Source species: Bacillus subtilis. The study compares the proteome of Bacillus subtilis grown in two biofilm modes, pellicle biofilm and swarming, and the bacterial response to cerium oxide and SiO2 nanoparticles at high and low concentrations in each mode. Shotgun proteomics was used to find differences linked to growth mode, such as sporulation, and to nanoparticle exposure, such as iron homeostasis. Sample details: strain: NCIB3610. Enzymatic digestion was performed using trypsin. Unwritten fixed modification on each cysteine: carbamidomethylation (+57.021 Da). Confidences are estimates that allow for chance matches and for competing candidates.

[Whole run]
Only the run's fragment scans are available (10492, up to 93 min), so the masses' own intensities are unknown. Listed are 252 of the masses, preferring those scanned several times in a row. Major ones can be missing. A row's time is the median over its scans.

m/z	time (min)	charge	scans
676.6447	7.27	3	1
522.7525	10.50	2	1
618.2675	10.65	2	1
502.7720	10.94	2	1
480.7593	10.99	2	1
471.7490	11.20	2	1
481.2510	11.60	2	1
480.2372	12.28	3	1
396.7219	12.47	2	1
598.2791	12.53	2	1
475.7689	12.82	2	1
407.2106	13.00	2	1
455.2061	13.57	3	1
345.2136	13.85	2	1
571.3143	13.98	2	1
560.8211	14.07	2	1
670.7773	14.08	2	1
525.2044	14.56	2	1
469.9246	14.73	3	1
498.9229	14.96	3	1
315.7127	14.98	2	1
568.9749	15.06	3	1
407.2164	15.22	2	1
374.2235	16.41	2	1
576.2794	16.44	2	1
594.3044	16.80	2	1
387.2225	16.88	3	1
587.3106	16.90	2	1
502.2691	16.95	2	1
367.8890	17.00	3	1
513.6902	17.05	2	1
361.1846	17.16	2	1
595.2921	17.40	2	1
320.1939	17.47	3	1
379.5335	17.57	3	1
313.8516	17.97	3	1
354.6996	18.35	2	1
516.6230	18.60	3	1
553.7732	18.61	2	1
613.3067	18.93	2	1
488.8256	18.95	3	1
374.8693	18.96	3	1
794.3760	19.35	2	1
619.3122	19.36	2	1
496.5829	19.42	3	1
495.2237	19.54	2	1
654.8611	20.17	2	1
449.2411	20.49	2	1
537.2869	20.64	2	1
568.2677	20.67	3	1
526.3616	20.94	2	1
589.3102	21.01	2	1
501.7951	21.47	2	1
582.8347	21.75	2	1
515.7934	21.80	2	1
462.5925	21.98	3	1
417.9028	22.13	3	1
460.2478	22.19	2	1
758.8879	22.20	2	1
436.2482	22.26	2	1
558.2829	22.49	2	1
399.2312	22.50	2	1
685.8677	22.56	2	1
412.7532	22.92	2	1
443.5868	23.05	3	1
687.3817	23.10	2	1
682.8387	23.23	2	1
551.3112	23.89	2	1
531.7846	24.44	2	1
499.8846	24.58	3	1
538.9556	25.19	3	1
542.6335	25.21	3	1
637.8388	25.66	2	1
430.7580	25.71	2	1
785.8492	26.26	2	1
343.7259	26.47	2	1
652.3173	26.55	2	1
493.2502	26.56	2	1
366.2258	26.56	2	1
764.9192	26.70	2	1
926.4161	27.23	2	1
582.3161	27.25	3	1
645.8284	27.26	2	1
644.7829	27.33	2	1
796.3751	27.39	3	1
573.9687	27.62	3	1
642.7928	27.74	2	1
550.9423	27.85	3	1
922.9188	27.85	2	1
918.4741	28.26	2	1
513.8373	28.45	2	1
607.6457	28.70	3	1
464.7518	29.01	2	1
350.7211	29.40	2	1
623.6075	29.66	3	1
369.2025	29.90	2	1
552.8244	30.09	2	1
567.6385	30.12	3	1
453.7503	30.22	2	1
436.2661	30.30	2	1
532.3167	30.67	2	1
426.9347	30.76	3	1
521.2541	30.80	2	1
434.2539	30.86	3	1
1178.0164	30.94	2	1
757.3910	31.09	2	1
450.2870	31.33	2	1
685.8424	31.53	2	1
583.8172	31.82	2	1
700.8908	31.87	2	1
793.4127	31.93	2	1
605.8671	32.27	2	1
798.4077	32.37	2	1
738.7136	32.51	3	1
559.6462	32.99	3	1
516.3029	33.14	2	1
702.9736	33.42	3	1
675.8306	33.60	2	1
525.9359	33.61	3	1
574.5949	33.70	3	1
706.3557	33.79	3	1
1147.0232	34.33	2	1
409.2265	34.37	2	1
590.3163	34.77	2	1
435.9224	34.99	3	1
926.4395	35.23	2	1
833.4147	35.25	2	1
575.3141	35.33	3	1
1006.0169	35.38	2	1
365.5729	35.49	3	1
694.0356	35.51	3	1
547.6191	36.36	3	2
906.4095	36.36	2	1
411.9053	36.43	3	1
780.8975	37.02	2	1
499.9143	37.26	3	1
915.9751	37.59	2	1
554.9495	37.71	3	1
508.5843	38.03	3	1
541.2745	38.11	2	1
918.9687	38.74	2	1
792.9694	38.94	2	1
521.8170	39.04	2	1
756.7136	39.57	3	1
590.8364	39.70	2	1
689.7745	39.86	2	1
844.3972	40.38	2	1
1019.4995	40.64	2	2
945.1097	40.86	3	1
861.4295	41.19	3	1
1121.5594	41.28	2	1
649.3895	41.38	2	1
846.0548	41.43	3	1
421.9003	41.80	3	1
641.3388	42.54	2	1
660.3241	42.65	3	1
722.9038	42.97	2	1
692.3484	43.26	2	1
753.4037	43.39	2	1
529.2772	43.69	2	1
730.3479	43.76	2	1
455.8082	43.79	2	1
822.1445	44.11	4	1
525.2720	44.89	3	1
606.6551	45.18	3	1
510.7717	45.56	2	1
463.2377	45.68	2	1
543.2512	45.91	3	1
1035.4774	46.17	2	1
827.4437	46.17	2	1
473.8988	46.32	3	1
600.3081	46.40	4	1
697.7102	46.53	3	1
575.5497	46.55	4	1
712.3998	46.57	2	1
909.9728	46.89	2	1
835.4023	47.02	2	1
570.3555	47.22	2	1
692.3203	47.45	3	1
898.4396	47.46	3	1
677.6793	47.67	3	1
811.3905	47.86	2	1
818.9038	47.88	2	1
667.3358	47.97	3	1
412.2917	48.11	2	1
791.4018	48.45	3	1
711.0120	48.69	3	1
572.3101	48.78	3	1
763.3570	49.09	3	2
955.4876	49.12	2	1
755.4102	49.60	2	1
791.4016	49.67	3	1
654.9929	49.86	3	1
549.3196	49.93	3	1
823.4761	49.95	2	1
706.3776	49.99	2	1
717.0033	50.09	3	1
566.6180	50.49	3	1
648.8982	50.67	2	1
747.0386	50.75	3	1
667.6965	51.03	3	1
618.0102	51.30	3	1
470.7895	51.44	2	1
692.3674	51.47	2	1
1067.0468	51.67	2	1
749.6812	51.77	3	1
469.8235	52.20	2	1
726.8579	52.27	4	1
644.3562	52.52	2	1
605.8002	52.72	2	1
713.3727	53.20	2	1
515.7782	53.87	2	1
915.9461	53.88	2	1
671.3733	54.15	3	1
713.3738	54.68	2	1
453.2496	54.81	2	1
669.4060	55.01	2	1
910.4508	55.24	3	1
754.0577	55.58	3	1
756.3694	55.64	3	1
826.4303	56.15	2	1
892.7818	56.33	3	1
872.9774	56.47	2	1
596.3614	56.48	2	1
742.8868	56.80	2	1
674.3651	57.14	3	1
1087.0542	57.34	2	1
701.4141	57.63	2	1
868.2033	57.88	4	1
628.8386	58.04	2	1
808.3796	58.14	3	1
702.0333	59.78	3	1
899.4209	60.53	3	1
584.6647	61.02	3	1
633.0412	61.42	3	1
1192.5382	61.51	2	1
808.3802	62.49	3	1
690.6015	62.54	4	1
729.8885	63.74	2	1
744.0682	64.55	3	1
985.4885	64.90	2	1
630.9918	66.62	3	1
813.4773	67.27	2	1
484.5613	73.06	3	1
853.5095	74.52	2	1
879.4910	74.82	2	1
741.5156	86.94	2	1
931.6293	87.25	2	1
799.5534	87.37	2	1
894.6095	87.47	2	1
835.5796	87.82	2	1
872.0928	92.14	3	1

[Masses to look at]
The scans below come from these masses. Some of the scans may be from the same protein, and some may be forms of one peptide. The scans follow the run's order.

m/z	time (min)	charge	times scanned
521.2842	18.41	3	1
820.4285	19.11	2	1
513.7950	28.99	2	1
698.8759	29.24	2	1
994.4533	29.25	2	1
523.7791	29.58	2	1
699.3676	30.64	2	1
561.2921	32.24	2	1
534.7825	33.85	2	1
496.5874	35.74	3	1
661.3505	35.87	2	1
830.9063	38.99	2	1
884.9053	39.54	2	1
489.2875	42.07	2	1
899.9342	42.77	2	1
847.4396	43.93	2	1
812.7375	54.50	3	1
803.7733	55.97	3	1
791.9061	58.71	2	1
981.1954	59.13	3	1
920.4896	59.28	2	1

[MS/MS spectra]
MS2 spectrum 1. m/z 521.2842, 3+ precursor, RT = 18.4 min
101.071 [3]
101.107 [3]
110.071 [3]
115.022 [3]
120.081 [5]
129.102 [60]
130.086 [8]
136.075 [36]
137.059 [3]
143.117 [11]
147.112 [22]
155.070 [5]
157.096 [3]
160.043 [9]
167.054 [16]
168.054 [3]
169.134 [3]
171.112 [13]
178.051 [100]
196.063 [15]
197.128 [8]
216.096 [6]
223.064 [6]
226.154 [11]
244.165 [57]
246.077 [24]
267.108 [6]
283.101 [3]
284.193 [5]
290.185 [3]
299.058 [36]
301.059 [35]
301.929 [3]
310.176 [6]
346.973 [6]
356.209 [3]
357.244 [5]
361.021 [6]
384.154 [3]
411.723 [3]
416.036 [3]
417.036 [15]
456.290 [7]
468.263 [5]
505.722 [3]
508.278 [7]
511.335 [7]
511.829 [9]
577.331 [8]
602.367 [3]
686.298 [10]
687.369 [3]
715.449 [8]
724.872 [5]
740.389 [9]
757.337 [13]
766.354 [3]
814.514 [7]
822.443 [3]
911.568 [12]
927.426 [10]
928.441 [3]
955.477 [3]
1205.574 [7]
Fragment annotation: 147.112 y1, 244.165 y2, 357.244 y3, 577.331 y5, 740.389 y6, 955.477 y8, 724.872 y12++, 508.278 b4, 822.443 b7, 411.723 b7++, 1205.574 b10, 129.102 y1-H2O, 130.086 y1-NH3, 226.154 y2-H2O, 384.154 YGY internal, 101.107 imm K, 110.071 imm H, 136.075 imm Y
Candidate: LKEHVSQYGYIPK
ID confidence: 99%
From: Maltose-6'-phosphate glucosidase (glvA, P54716)

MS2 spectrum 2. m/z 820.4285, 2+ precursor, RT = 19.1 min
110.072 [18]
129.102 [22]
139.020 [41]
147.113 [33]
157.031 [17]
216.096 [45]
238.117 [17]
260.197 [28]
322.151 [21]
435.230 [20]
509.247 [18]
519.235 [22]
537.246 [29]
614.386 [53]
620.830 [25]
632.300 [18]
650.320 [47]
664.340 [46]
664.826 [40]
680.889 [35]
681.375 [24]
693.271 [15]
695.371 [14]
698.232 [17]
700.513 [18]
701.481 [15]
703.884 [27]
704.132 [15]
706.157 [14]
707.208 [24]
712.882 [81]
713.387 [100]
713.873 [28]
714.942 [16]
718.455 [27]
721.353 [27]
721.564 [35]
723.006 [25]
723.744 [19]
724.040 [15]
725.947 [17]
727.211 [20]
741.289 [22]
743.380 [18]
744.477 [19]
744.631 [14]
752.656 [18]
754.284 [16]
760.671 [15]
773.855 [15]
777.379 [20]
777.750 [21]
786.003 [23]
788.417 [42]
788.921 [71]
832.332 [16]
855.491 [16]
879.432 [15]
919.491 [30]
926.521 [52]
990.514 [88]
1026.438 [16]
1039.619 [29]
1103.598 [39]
Fragment annotation: 147.113 y1, 260.197 y2, 614.386 y6, 919.491 y9, 990.514 y10, 1103.598 y11, 620.830 y12++, 712.882 y14++, 216.096 b2, 537.246 b5, 650.320 b6, 721.353 b7, 879.432 b9, 129.102 y1-H2O, 855.491 y9-CH4SO, 1039.619 y11-CH4SO, 703.884 y14-H2O++, 519.235 b5-H2O, 632.300 b13-H2O++, 509.247 a5, 322.151 PSH internal, 110.072 imm H, 713.387 y14++ 13C
Candidate: TNPSHIAASM(+15.99)PGTVIK
ID confidence: 99%
From: Pyruvate carboxylase (pyc, Q9KWU4)

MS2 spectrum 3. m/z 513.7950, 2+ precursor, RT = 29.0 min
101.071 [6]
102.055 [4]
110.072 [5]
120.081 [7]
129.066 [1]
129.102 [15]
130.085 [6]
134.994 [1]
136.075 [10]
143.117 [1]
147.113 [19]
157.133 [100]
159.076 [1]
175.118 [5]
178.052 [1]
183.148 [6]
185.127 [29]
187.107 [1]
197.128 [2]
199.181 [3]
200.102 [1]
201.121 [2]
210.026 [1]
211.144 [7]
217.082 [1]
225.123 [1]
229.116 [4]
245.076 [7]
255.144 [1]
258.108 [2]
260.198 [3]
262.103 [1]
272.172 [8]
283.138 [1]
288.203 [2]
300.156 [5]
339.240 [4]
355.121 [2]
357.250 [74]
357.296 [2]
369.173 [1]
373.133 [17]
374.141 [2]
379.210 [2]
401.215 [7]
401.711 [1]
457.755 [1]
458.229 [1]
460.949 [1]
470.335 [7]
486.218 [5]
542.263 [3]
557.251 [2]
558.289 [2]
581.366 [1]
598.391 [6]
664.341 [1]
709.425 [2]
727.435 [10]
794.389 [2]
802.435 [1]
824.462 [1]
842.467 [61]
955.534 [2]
Fragment annotation: 147.113 y1, 260.198 y2, 357.250 y3, 470.335 y4, 598.391 y5, 727.435 y6, 842.467 y7, 955.534 y8, 185.127 b2, 300.156 b3, 557.251 b5, 129.102 y1-H2O, 130.085 y1-NH3, 339.240 y3-H2O, 581.366 y5-NH3, 709.425 y6-H2O, 824.462 y7-H2O, 157.133 a2, 183.148 IP-CO internal, 211.144 IP internal, 217.082 DE-CO internal, 229.116 LD internal, 245.076 DE internal, 258.108 EQ internal, 373.133 DEQ internal, 486.218 LDEQ internal, 101.071 imm Q, 102.055 imm E
Candidate: ALDEQIPLK
ID confidence: 99%
From: Maltose-6'-phosphate glucosidase (glvA, P54716)

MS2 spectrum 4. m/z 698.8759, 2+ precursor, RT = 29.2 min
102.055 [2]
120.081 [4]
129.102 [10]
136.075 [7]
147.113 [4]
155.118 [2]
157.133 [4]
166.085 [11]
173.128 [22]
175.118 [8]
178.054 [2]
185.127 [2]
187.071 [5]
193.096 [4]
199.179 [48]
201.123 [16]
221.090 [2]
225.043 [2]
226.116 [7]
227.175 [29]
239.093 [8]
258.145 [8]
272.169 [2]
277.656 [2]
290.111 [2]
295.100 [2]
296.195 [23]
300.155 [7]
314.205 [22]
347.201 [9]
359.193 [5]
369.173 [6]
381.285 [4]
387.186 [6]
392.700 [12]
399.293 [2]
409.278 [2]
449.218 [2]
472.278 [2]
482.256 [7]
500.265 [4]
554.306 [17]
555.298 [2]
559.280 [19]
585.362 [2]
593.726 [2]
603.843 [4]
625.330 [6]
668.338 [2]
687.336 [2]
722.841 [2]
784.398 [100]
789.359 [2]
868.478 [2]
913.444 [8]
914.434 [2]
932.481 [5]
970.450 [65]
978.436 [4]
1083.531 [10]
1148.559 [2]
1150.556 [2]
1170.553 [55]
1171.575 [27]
Fragment annotation: 175.118 y1, 347.201 y3, 559.280 y5, 687.336 y6, 784.398 y7, 392.700 y7++, 913.444 y8, 970.450 y9, 1083.531 y10, 1170.553 y11, 227.175 b2, 314.205 b3, 296.195 b3-H2O, 409.278 b4-H2O, 199.179 a2, 173.128 IS-CO internal, 187.071 GE internal, 201.123 IS internal, 226.116 PQ internal, 258.145 SIG internal, 300.155 IGE internal, 387.186 SIGE internal, 102.055 imm E
Candidate: LISIGEPQPDATR
ID confidence: 99%
From: Pyruvate carboxylase (pyc, Q9KWU4)

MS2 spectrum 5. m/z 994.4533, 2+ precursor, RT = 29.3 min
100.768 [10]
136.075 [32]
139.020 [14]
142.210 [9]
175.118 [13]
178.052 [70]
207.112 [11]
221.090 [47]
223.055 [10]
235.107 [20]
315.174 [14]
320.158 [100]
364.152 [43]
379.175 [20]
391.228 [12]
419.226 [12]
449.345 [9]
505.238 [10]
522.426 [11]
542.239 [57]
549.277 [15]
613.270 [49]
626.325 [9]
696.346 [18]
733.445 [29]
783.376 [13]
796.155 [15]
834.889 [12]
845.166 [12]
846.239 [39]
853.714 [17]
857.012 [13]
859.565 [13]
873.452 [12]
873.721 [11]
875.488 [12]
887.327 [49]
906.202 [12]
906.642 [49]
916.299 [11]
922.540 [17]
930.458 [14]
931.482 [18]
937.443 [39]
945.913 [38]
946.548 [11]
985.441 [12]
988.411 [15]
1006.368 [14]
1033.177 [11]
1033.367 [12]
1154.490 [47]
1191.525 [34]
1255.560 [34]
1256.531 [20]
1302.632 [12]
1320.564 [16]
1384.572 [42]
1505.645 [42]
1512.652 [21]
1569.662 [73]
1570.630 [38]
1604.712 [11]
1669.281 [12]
Fragment annotation: 175.118 y1, 379.175 y3, 542.239 y4, 613.270 y5, 783.376 y7, 937.443 y9, 1154.490 y11, 1255.560 y12, 1384.572 y13, 1512.652 y14, 1569.662 y15, 834.889 y16++, 221.090 b2, 320.158 b3, 419.226 b4, 315.174 y3-CH4SO, 549.277 y5-CH4SO, 873.452 y9-CH4SO, 391.228 a4, 985.441 p-H2O++, 207.112 AY-CO internal, 235.107 AY internal, 136.075 imm Y
Candidate: YGVVGQETCGPGGIAYGM(+15.99)R
ID confidence: 99%
From: Maltose-6'-phosphate glucosidase (glvA, P54716)

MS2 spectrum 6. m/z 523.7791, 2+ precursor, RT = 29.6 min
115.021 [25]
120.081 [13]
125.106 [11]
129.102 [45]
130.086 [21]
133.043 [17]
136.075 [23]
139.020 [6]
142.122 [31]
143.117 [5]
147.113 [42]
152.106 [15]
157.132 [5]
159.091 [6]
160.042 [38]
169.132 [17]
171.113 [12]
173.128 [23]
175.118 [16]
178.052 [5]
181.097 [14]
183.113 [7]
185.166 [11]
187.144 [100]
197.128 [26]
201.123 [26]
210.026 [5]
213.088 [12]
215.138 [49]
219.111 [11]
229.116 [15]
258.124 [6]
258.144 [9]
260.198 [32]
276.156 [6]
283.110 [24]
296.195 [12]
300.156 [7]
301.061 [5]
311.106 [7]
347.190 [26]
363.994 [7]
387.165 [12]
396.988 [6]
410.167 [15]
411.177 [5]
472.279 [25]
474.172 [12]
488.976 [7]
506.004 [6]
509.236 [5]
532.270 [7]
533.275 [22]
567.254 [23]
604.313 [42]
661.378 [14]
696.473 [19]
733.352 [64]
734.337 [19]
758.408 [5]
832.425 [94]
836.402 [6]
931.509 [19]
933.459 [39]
Fragment annotation: 147.113 y1, 276.156 y2, 347.190 y3, 533.275 y4, 604.313 y5, 733.352 y6, 832.425 y7, 933.459 y8, 215.138 b2, 129.102 y1-H2O, 130.086 y1-NH3, 258.144 y2-H2O, 197.128 b2-H2O, 296.195 b3-H2O, 187.144 a2, 173.128 TV-CO internal, 183.113 TV-H2O internal, 201.123 TV internal, 229.116 VE internal, 258.124 AW internal, 300.156 VEA internal, 387.165 EAW internal, 159.091 imm W
Candidate: LTVEAWAEK
ID confidence: 99%
From: Maltose-6'-phosphate glucosidase (glvA, P54716)

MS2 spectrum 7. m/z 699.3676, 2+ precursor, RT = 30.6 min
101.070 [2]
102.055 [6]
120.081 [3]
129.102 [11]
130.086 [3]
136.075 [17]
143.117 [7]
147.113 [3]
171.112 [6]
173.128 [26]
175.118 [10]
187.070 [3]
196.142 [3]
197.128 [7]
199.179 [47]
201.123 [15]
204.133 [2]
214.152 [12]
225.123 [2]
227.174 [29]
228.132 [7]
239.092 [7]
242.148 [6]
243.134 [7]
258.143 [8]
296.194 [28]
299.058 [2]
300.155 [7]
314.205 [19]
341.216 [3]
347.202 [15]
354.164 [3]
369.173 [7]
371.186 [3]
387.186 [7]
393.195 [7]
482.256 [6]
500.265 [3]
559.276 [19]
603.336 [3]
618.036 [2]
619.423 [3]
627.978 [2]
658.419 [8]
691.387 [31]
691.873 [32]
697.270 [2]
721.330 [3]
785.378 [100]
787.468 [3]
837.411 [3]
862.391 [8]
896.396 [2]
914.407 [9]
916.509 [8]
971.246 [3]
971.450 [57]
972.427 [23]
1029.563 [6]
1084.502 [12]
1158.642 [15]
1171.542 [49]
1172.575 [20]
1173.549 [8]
Against scan 4, this peptide measures about 0.98 Da heavier. The peaks in common include scan 4's b2, b3, y1, y3 and y5. Moved by the same mass, divided by the ion's charge: scan 4's y7 to 785.378, y7++ to 393.195, y8 to 914.407, y9 to 971.450, y10 to 1084.502.
Fragment annotation: 175.118 y1, 347.202 y3, 559.276 y5, 785.378 y7, 393.195 y7++, 914.407 y8, 971.450 y9, 1084.502 y10, 1171.542 y11, 227.174 b2, 314.205 b3, 896.396 y8-H2O, 296.194 b3-H2O, 199.179 a2, 143.117 IG-CO internal, 171.112 IG internal, 173.128 IS-CO internal, 187.070 GE internal, 201.123 IS internal, 258.143 SIG internal, 300.155 IGE internal, 387.186 SIGE internal, 102.055 imm E
Candidate: LISIGEPQ(+0.98)PDATR
ID confidence: 98%
From: Pyruvate carboxylase (pyc, Q9KWU4)

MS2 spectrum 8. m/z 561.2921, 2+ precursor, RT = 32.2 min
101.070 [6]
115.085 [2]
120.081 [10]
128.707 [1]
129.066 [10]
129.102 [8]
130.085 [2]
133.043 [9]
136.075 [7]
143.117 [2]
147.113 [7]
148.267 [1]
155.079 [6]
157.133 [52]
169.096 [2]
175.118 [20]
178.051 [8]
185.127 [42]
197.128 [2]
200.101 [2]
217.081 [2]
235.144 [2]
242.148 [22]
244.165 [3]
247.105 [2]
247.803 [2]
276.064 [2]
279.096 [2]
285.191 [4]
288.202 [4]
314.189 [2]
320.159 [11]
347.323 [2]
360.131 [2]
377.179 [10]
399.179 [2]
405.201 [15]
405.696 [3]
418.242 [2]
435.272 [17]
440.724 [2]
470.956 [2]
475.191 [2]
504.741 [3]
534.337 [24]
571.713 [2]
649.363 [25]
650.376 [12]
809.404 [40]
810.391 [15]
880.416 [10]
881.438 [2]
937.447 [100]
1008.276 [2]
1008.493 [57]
Fragment annotation: 175.118 y1, 288.202 y2, 435.272 y3, 534.337 y4, 649.363 y5, 809.404 y6, 405.201 y6++, 440.724 y7++, 937.447 y8, 1008.493 y9, 504.741 y9++, 185.127 b2, 242.148 b3, 418.242 y3-NH3, 157.133 a2, 101.070 AG-CO internal, 129.066 AG internal, 200.101 AGA internal, 276.064 CD internal, 360.131 AGAC internal, 120.081 imm F, 133.043 imm C(cam)
Candidate: IAGACDVFIR
ID confidence: 99%
From: Maltose-6'-phosphate glucosidase (glvA, P54716)

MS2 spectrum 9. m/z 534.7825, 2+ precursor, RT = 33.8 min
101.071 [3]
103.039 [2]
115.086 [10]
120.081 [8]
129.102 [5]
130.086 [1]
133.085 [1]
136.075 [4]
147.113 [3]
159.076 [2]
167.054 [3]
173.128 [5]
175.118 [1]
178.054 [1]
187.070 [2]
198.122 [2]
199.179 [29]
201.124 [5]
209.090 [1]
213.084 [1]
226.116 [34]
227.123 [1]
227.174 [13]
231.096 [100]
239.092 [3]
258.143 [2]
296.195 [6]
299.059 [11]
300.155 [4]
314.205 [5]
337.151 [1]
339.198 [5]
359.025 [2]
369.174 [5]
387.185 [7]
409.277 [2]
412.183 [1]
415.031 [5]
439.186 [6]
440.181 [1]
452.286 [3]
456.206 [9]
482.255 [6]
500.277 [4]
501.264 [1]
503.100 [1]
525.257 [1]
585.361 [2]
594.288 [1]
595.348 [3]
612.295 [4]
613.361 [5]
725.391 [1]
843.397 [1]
Relative to scan 4, the neutral mass is about 328.19 Da lighter. Recurring here: that scan's b2 and b3. Moved by the same mass: scan 4's y5 to 231.096 (y2 here), y7 to 456.206 (y4 here).
Fragment annotation: 231.096 y2, 456.206 y4, 227.174 b2, 314.205 b3, 213.084 y2-H2O, 296.195 b3-H2O, 409.277 b4-H2O, 595.348 b6-H2O, 199.179 a2, 159.076 GE-CO internal, 173.128 IS-CO internal, 187.070 GE internal, 198.122 PQ-CO internal, 201.124 IS internal, 226.116 PQ internal, 258.143 SIG internal, 300.155 IGE internal, 387.185 SIGE internal, 412.183 GEPQ internal, 101.071 imm Q
Candidate: LISIGEPQPD
ID confidence: 70%
From: Pyruvate carboxylase (pyc, Q9KWU4), if the peptide is right

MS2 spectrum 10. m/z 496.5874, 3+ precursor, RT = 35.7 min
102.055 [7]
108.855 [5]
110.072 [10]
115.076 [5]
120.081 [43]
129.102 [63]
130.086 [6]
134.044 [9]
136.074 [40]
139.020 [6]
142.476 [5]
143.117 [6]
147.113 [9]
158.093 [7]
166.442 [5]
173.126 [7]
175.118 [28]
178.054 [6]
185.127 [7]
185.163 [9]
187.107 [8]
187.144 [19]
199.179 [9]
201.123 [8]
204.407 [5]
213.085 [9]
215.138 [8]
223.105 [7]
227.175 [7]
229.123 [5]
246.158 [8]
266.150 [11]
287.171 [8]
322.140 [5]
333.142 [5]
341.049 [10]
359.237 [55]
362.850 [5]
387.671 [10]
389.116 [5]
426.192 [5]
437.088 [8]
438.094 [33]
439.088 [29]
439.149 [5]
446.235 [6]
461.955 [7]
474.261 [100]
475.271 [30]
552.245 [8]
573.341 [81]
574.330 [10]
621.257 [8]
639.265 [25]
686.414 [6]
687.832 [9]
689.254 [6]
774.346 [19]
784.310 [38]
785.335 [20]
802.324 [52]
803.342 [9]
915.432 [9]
Fragment annotation: 175.118 y1, 246.158 y2, 359.237 y3, 474.261 y4, 573.341 y5, 287.171 y5++, 686.414 y6, 687.832 y12++, 552.245 b5, 639.265 b6, 802.324 b7, 915.432 b8, 158.093 y1-NH3, 229.123 y4-NH3++, 621.257 b6-H2O, 784.310 b7-H2O, 201.123 a2, 185.127 LA internal, 322.140 ASY internal, 110.072 imm H, 136.074 imm Y
Candidate: IDDHASYIVDLAR
ID confidence: 99%
From: Maltose-6'-phosphate glucosidase (glvA, P54716)

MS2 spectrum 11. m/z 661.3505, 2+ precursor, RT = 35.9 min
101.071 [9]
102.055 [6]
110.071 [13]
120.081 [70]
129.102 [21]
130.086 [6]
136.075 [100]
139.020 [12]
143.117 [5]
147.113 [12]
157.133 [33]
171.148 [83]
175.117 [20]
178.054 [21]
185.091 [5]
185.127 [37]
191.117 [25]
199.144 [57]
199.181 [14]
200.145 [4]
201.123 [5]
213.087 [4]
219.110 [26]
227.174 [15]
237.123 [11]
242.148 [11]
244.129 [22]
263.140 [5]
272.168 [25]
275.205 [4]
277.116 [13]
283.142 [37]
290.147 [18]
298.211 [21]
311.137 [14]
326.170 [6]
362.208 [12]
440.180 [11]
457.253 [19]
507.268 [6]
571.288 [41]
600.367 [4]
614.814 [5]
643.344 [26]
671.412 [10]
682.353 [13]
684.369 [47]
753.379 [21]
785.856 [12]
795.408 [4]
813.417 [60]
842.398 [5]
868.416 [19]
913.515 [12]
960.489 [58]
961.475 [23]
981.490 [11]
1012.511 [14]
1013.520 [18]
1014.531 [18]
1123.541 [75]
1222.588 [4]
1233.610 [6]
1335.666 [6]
Fragment annotation: 175.117 y1, 272.168 y2, 457.253 y4, 571.288 y5, 684.369 y6, 813.417 y7, 960.489 y8, 1123.541 y9, 199.144 b2, 362.208 b3, 795.408 y7-H2O, 171.148 a2, 277.116 FE internal, 283.142 YF-CO internal, 311.137 YF internal, 440.180 YFE internal, 101.071 imm Q, 102.055 imm E, 120.081 imm F, 136.075 imm Y, 200.145 b2 13C
Candidate: VVYFELNGQPR
ID confidence: 99%
From: Pyruvate carboxylase (pyc, Q9KWU4)

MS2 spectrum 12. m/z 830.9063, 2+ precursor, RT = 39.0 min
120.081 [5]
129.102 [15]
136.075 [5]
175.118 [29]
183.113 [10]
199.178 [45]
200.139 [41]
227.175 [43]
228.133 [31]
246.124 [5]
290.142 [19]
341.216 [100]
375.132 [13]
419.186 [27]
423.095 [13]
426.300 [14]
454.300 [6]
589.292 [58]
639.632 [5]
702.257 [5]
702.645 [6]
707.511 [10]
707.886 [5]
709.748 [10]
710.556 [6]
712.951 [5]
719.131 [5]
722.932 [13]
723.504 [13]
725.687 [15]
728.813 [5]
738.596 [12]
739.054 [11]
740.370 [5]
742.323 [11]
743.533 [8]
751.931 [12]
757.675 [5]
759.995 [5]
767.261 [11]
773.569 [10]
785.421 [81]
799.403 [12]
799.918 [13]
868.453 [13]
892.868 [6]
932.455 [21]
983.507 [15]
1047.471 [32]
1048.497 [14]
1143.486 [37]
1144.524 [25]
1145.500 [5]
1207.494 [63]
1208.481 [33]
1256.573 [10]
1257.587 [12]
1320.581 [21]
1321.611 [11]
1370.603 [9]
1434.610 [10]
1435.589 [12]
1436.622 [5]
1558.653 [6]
Fragment annotation: 175.118 y1, 290.142 y2, 419.186 y3, 589.292 y5, 785.421 y7, 932.455 y8, 1047.471 y9, 1207.494 y10, 1320.581 y11, 1434.610 y12, 227.175 b2, 341.216 b3, 454.300 b4, 868.453 y8-CH4SO, 199.178 a2, 200.139 LN-CO internal, 228.133 LN internal, 423.095 CDM(+15.99) internal
Candidate: ILNICDM(+15.99)PVGIEDR
ID confidence: 99%
From: Maltose-6'-phosphate glucosidase (glvA, P54716)

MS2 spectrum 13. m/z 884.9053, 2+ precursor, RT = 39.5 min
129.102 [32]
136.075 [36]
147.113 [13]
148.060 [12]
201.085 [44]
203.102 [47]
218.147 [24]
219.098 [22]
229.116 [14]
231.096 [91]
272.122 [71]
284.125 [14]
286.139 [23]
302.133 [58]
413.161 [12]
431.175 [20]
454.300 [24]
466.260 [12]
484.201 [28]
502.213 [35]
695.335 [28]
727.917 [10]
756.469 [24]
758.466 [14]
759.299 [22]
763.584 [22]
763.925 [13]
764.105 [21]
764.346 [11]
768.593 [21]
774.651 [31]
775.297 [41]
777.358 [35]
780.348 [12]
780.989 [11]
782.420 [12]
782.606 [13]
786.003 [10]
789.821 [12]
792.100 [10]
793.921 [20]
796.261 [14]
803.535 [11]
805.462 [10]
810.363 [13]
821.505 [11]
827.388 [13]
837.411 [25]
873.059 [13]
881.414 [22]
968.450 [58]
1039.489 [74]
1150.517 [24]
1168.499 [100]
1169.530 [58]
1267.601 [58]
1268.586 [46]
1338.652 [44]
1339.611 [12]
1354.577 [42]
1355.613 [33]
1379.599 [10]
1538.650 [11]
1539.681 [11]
Fragment annotation: 147.113 y1, 218.147 y2, 466.260 y4, 695.335 y6, 881.414 y7, 968.450 y8, 1039.489 y9, 1267.601 y11, 1338.652 y12, 231.096 b2, 302.133 b3, 431.175 b4, 502.213 b5, 129.102 y1-H2O, 1150.517 y10-H2O, 284.125 b3-H2O, 413.161 b4-H2O, 484.201 b5-H2O, 203.102 a2, 272.122 AEA internal
Candidate: TEAEAVEASWNDTFAK
ID confidence: 99%
From: Maltose-6'-phosphate glucosidase (glvA, P54716)

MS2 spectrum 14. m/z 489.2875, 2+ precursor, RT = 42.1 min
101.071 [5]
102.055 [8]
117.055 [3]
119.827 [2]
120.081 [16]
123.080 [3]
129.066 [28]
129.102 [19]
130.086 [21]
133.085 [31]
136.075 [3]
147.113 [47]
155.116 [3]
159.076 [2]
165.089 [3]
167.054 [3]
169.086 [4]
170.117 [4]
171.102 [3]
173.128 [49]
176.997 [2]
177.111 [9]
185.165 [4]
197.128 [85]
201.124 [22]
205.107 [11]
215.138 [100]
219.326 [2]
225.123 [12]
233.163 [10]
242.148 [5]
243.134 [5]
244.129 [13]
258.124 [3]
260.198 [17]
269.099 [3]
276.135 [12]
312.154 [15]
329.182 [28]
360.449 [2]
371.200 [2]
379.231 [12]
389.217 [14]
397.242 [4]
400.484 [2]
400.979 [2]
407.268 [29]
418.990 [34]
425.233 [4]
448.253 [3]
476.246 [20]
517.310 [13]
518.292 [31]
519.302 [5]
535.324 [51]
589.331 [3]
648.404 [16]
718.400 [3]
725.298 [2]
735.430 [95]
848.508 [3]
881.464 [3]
Fragment annotation: 147.113 y1, 260.198 y2, 407.268 y3, 535.324 y4, 648.404 y5, 735.430 y6, 848.508 y7, 243.134 b2, 129.102 y1-H2O, 130.086 y1-NH3, 517.310 y4-H2O, 518.292 y4-NH3, 718.400 y6-NH3, 225.123 b2-H2O, 312.154 b3-H2O, 425.233 b4-H2O, 102.055 a1, 215.138 a2, 173.128 IS-CO internal, 201.124 IS internal, 242.148 IQ internal, 276.135 QF internal, 329.182 SIQ internal, 389.217 IQF internal, 476.246 SIQF internal, 101.071 imm Q, 120.081 imm F
Candidate: EISIQFIK
ID confidence: 99%
From: Sporulation-killing factor biosynthesis protein SkfC (skfC, O31425)

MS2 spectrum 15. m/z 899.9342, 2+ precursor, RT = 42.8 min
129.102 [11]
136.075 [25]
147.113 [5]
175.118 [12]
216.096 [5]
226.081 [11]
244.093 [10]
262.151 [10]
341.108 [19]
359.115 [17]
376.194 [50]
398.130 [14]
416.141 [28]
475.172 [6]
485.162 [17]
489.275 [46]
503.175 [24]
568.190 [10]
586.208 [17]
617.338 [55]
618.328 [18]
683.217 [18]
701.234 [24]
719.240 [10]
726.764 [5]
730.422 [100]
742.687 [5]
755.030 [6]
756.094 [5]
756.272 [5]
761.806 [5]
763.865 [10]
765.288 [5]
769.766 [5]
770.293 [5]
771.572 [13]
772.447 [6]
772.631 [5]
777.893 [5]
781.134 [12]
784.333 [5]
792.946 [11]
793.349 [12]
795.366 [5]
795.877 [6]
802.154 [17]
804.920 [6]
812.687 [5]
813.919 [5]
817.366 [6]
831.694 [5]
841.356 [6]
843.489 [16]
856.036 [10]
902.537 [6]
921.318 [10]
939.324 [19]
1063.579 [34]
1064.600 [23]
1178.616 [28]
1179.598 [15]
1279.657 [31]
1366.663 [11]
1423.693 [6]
Fragment annotation: none
Candidate: unidentified

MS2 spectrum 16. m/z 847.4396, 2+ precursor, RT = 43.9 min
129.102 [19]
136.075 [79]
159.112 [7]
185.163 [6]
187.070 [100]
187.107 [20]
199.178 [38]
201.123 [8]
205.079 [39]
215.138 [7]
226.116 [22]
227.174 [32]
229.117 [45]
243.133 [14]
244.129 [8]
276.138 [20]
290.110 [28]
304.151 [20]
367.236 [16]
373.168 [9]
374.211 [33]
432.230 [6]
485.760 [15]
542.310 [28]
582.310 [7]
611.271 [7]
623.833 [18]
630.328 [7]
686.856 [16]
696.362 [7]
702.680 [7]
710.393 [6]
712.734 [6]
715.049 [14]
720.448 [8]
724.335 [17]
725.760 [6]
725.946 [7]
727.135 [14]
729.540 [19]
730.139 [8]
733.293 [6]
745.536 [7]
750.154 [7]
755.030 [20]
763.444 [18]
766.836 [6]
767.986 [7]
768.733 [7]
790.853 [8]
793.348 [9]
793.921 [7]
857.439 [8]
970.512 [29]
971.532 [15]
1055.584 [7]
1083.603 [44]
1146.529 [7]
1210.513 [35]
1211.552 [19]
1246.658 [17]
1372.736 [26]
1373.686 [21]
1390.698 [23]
Fragment annotation: 205.079 y2, 304.151 y3, 611.271 y6, 724.335 y7, 227.174 b2, 374.211 b3, 970.512 b8, 485.760 b8++, 1083.603 b9, 542.310 b9++, 1246.658 b10, 623.833 b10++, 1390.698 b12, 187.070 y2-H2O, 373.168 y4-H2O, 1372.736 b12-H2O, 1373.686 b12-NH3, 686.856 b12-H2O++, 199.178 a2, 159.112 SV-CO internal, 187.107 SV internal, 201.123 VE-CO internal, 215.138 LE-CO internal, 226.116 GSV-H2O internal, 229.117 VE internal, 243.133 LE internal, 244.129 GSV internal, 582.310 PLEEL internal, 136.075 imm Y
Candidate: IIM(+15.99)KPLEELYGSVEG
ID confidence: 99%
From: UPF0342 protein YheA (yheA, O07542)

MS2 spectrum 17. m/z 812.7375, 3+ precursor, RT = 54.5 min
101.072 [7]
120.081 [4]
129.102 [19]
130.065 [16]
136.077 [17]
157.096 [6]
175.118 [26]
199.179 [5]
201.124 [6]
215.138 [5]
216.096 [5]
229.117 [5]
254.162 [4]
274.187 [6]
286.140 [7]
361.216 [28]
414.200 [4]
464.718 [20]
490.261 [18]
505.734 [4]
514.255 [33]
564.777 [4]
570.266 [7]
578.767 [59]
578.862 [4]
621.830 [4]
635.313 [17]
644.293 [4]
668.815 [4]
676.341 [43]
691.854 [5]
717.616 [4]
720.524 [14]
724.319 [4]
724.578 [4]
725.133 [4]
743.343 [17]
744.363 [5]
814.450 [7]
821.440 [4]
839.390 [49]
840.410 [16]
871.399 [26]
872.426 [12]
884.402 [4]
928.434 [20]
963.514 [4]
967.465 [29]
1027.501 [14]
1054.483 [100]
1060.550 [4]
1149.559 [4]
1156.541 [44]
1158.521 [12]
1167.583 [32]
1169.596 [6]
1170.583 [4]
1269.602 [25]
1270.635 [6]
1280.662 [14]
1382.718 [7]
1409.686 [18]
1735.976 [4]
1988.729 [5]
Fragment annotation: 175.118 y1, 274.187 y2, 361.216 y3, 490.261 y4, 676.341 y5, 839.390 y6, 967.465 y7, 1054.483 y8, 1167.583 y9, 1280.662 y10, 1409.686 y11, 254.162 b2, 644.293 b5, 743.343 b6, 871.399 b7, 928.434 b8, 464.718 b8++, 1027.501 b9, 514.255 b9++, 1156.541 b10, 578.767 b10++, 1269.602 b11, 635.313 b11++, 1382.718 b12, 691.854 b12++, 1149.559 y9-H2O, 505.734 b9-NH3++, 570.266 b10-NH3++, 872.426 b15-NH3++, 129.102 GV-CO internal, 157.096 GV internal, 201.124 LS internal, 216.096 SQ internal, 229.117 VE internal, 286.140 GVE internal, 414.200 QGVE internal, 101.072 imm Q, 136.077 imm Y
Candidate: RPEM(+15.99)NVQGVELLSQYWESVR
ID confidence: 99%
From: Pyruvate carboxylase (pyc, Q9KWU4)

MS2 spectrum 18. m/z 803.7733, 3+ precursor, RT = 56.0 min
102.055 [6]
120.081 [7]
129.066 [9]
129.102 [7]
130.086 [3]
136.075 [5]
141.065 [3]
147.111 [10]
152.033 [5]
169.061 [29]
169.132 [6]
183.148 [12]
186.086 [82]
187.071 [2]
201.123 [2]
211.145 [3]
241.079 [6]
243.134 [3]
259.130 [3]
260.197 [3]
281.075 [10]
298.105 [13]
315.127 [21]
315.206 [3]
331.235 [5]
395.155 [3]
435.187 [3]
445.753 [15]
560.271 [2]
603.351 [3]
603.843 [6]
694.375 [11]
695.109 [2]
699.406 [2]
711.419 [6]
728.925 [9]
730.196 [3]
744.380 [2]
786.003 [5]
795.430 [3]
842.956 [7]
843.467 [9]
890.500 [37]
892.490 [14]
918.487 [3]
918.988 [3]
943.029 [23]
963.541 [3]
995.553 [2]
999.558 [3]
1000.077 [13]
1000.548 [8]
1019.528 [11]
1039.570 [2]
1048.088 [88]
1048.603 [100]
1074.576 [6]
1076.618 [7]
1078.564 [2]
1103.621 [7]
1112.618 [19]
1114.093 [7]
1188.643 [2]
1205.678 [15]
Fragment annotation: 147.111 y1, 260.197 y2, 331.235 y3, 694.375 y6, 890.500 y8, 445.753 y8++, 1019.528 y9, 842.956 y15++, 892.490 y16++, 943.029 y17++, 999.558 y18++, 1048.088 y19++, 1112.618 y20++, 186.086 b2, 315.127 b3, 129.102 y1-H2O, 130.086 y1-NH3, 1039.570 y19-NH3++, 1103.621 y20-H2O++, 169.061 b2-NH3, 298.105 b3-NH3, 395.155 b4-NH3, 183.148 PI-CO internal, 187.071 GE internal, 201.123 TV internal, 211.145 PI internal, 243.134 EL internal, 435.187 SFEA internal, 560.271 PVSFE internal, 102.055 imm E, 120.081 imm F
Candidate: GQEPITVRPGELLEPVSFEAIK
ID confidence: 99%
From: Pyruvate carboxylase (pyc, Q9KWU4)

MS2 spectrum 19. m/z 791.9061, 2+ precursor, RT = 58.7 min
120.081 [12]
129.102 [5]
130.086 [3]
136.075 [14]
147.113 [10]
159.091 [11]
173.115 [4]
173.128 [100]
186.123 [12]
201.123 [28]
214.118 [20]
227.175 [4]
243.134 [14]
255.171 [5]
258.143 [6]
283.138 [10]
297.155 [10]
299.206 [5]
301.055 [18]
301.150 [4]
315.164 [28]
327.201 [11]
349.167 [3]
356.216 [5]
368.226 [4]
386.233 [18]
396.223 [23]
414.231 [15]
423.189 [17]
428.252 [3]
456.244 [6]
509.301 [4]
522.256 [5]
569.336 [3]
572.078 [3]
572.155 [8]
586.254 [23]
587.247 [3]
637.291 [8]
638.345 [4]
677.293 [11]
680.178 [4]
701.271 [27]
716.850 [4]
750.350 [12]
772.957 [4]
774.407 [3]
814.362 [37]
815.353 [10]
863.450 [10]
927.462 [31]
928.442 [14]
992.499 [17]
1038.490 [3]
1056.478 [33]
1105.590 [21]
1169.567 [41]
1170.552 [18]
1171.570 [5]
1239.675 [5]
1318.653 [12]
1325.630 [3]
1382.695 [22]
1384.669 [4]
Fragment annotation: 147.113 y1, 423.189 y3, 586.254 y4, 701.271 y5, 814.362 y6, 927.462 y7, 1056.478 y8, 1169.567 y9, 1382.695 y12, 201.123 b2, 258.143 b3, 315.164 b4, 414.231 b5, 129.102 y1-H2O, 130.086 y1-NH3, 522.256 y4-CH4SO, 863.450 y7-CH4SO, 1038.490 y8-H2O, 297.155 b4-H2O, 396.223 b5-H2O, 509.301 b6-H2O, 638.345 b7-H2O, 173.128 a2, 214.118 GGV internal, 227.175 IL internal, 243.134 LE internal, 327.201 IGGV internal, 356.216 LEI internal, 136.075 imm Y
Candidate: SIGGVLEILDYM(+15.99)EK
ID confidence: 99%
From: Maltose-6'-phosphate glucosidase (glvA, P54716)

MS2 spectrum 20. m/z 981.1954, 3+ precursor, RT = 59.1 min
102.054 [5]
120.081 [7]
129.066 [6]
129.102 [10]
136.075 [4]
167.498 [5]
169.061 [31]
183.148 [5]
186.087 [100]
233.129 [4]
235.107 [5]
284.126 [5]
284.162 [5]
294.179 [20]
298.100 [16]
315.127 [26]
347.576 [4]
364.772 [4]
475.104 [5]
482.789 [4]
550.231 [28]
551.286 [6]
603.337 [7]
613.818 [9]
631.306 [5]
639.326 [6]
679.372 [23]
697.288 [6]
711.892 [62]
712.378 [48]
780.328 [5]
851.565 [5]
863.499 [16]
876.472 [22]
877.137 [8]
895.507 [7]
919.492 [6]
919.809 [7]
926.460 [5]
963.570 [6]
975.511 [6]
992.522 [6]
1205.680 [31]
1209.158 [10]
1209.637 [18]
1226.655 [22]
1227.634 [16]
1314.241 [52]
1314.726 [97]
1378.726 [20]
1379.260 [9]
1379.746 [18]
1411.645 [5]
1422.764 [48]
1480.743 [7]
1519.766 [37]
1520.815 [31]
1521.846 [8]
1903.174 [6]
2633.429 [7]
Compared with scan 18, this peptide measures about 532.27 Da heavier. Shared peaks include scan 18's b2 and b3. Shifted by that mass, divided by the ion's charge: scan 18's y1 to 679.372 (y5 here), y3 to 863.499 (y7 here), y6 to 1226.655 (y10 here), y8 to 1422.764 (y12 here), y8++ to 711.892 (y12++ here).
Fragment annotation: 294.179 y2, 551.286 y4, 679.372 y5, 863.499 y7, 992.522 y8, 1226.655 y10, 613.818 y10++, 1422.764 y12, 711.892 y12++, 1209.158 y21++, 1314.241 y23++, 1378.726 y24++, 919.492 y24+++, 186.087 b2, 315.127 b3, 975.511 b18++, 129.102 y1-H2O, 1209.637 y10-NH3, 169.061 b2-NH3, 298.100 b3-NH3, 235.107 SF internal, 284.126 PGE internal, 284.162 PVS internal, 631.306 PVSFEA internal, 102.054 imm E, 120.081 imm F
Candidate: GQEPITVRPGELLEPVSFEAIKQEFK
ID confidence: 90%
From: Pyruvate carboxylase (pyc, Q9KWU4)

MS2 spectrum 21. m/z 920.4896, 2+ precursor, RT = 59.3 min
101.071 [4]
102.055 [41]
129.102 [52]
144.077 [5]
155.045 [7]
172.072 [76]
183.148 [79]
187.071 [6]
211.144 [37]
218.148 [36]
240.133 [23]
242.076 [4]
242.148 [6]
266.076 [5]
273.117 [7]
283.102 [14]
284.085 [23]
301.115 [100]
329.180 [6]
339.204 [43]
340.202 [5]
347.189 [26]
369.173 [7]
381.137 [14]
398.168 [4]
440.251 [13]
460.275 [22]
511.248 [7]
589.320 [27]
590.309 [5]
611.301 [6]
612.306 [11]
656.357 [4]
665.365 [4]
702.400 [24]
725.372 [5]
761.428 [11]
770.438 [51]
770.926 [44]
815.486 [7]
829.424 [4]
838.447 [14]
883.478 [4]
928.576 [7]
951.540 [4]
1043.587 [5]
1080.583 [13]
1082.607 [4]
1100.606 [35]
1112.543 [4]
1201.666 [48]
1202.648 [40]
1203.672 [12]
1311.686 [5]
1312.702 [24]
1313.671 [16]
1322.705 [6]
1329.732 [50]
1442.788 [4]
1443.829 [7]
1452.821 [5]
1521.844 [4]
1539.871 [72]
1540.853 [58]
Fragment annotation: 218.148 y2, 347.189 y3, 460.275 y4, 589.320 y5, 702.400 y6, 815.486 y7, 928.576 y8, 1043.587 y9, 1100.606 y10, 1201.666 y11, 1329.732 y12, 665.365 y12++, 1442.788 y13, 1539.871 y14, 770.438 y14++, 172.072 b2, 301.115 b3, 398.168 b4, 511.248 b5, 329.180 y3-H2O, 1082.607 y10-H2O, 1312.702 y12-NH3, 656.357 y12-H2O++, 1521.844 y14-H2O, 761.428 y14-H2O++, 155.045 b2-NH3, 283.102 b3-H2O, 284.085 b3-NH3, 381.137 b4-NH3, 144.077 a2, 273.117 a3, 183.148 PI-CO internal, 187.071 GE internal, 211.144 PI internal, 242.148 IQ internal, 339.204 PIQ internal, 440.251 PIQT internal, 101.071 imm Q, 102.055 imm E
Candidate: NGEPIQTGDLLLEIEKA
ID confidence: 99%
From: Pyruvate carboxylase (pyc, Q9KWU4)

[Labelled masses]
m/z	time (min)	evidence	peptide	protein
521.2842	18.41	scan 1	LKEHVSQYGYIPK	glvA
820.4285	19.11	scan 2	TNPSHIAASM(+15.99)PGTVIK	pyc
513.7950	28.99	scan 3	ALDEQIPLK	glvA
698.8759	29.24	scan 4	LISIGEPQPDATR	pyc
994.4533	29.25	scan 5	YGVVGQETCGPGGIAYGM(+15.99)R	glvA
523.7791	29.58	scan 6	LTVEAWAEK	glvA
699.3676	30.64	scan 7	LISIGEPQ(+0.98)PDATR	pyc
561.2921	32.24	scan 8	IAGACDVFIR	glvA
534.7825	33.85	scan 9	LISIGEPQPD (uncertain)	pyc, if the peptide is right
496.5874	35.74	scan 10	IDDHASYIVDLAR	glvA
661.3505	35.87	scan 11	VVYFELNGQPR	pyc
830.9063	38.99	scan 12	ILNICDM(+15.99)PVGIEDR	glvA
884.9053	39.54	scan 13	TEAEAVEASWNDTFAK	glvA
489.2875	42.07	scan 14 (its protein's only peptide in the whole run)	EISIQFIK	skfC (rests on one peptide)
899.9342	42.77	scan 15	unlabelled	-
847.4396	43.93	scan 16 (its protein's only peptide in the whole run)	IIM(+15.99)KPLEELYGSVEG	yheA (rests on one peptide)
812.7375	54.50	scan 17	RPEM(+15.99)NVQGVELLSQYWESVR	pyc
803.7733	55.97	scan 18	GQEPITVRPGELLEPVSFEAIK	pyc
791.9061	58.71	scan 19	SIGGVLEILDYM(+15.99)EK	glvA
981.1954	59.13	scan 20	GQEPITVRPGELLEPVSFEAIKQEFK	pyc
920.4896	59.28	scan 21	NGEPIQTGDLLLEIEKA	pyc

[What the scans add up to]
- Scans 1, 3, 5, 6, 8, 10, 12, 13 and 19: 9 peptides of Maltose-6'-phosphate glucosidase (glvA, P54716). These scans cover residues 50-59, 96-137, 167-180, 221-249, 317-329 and 394-402 of its 449 residues.
- Scans 2, 4, 7, 11, 17, 18, 20 and 21: 7 peptides of Pyruvate carboxylase (pyc, Q9KWU4). These scans cover residues 793-812, 938-963, 1030-1053, 1075-1090 and 1132-1148 of its 1148 residues. Scan 9 may belong here too.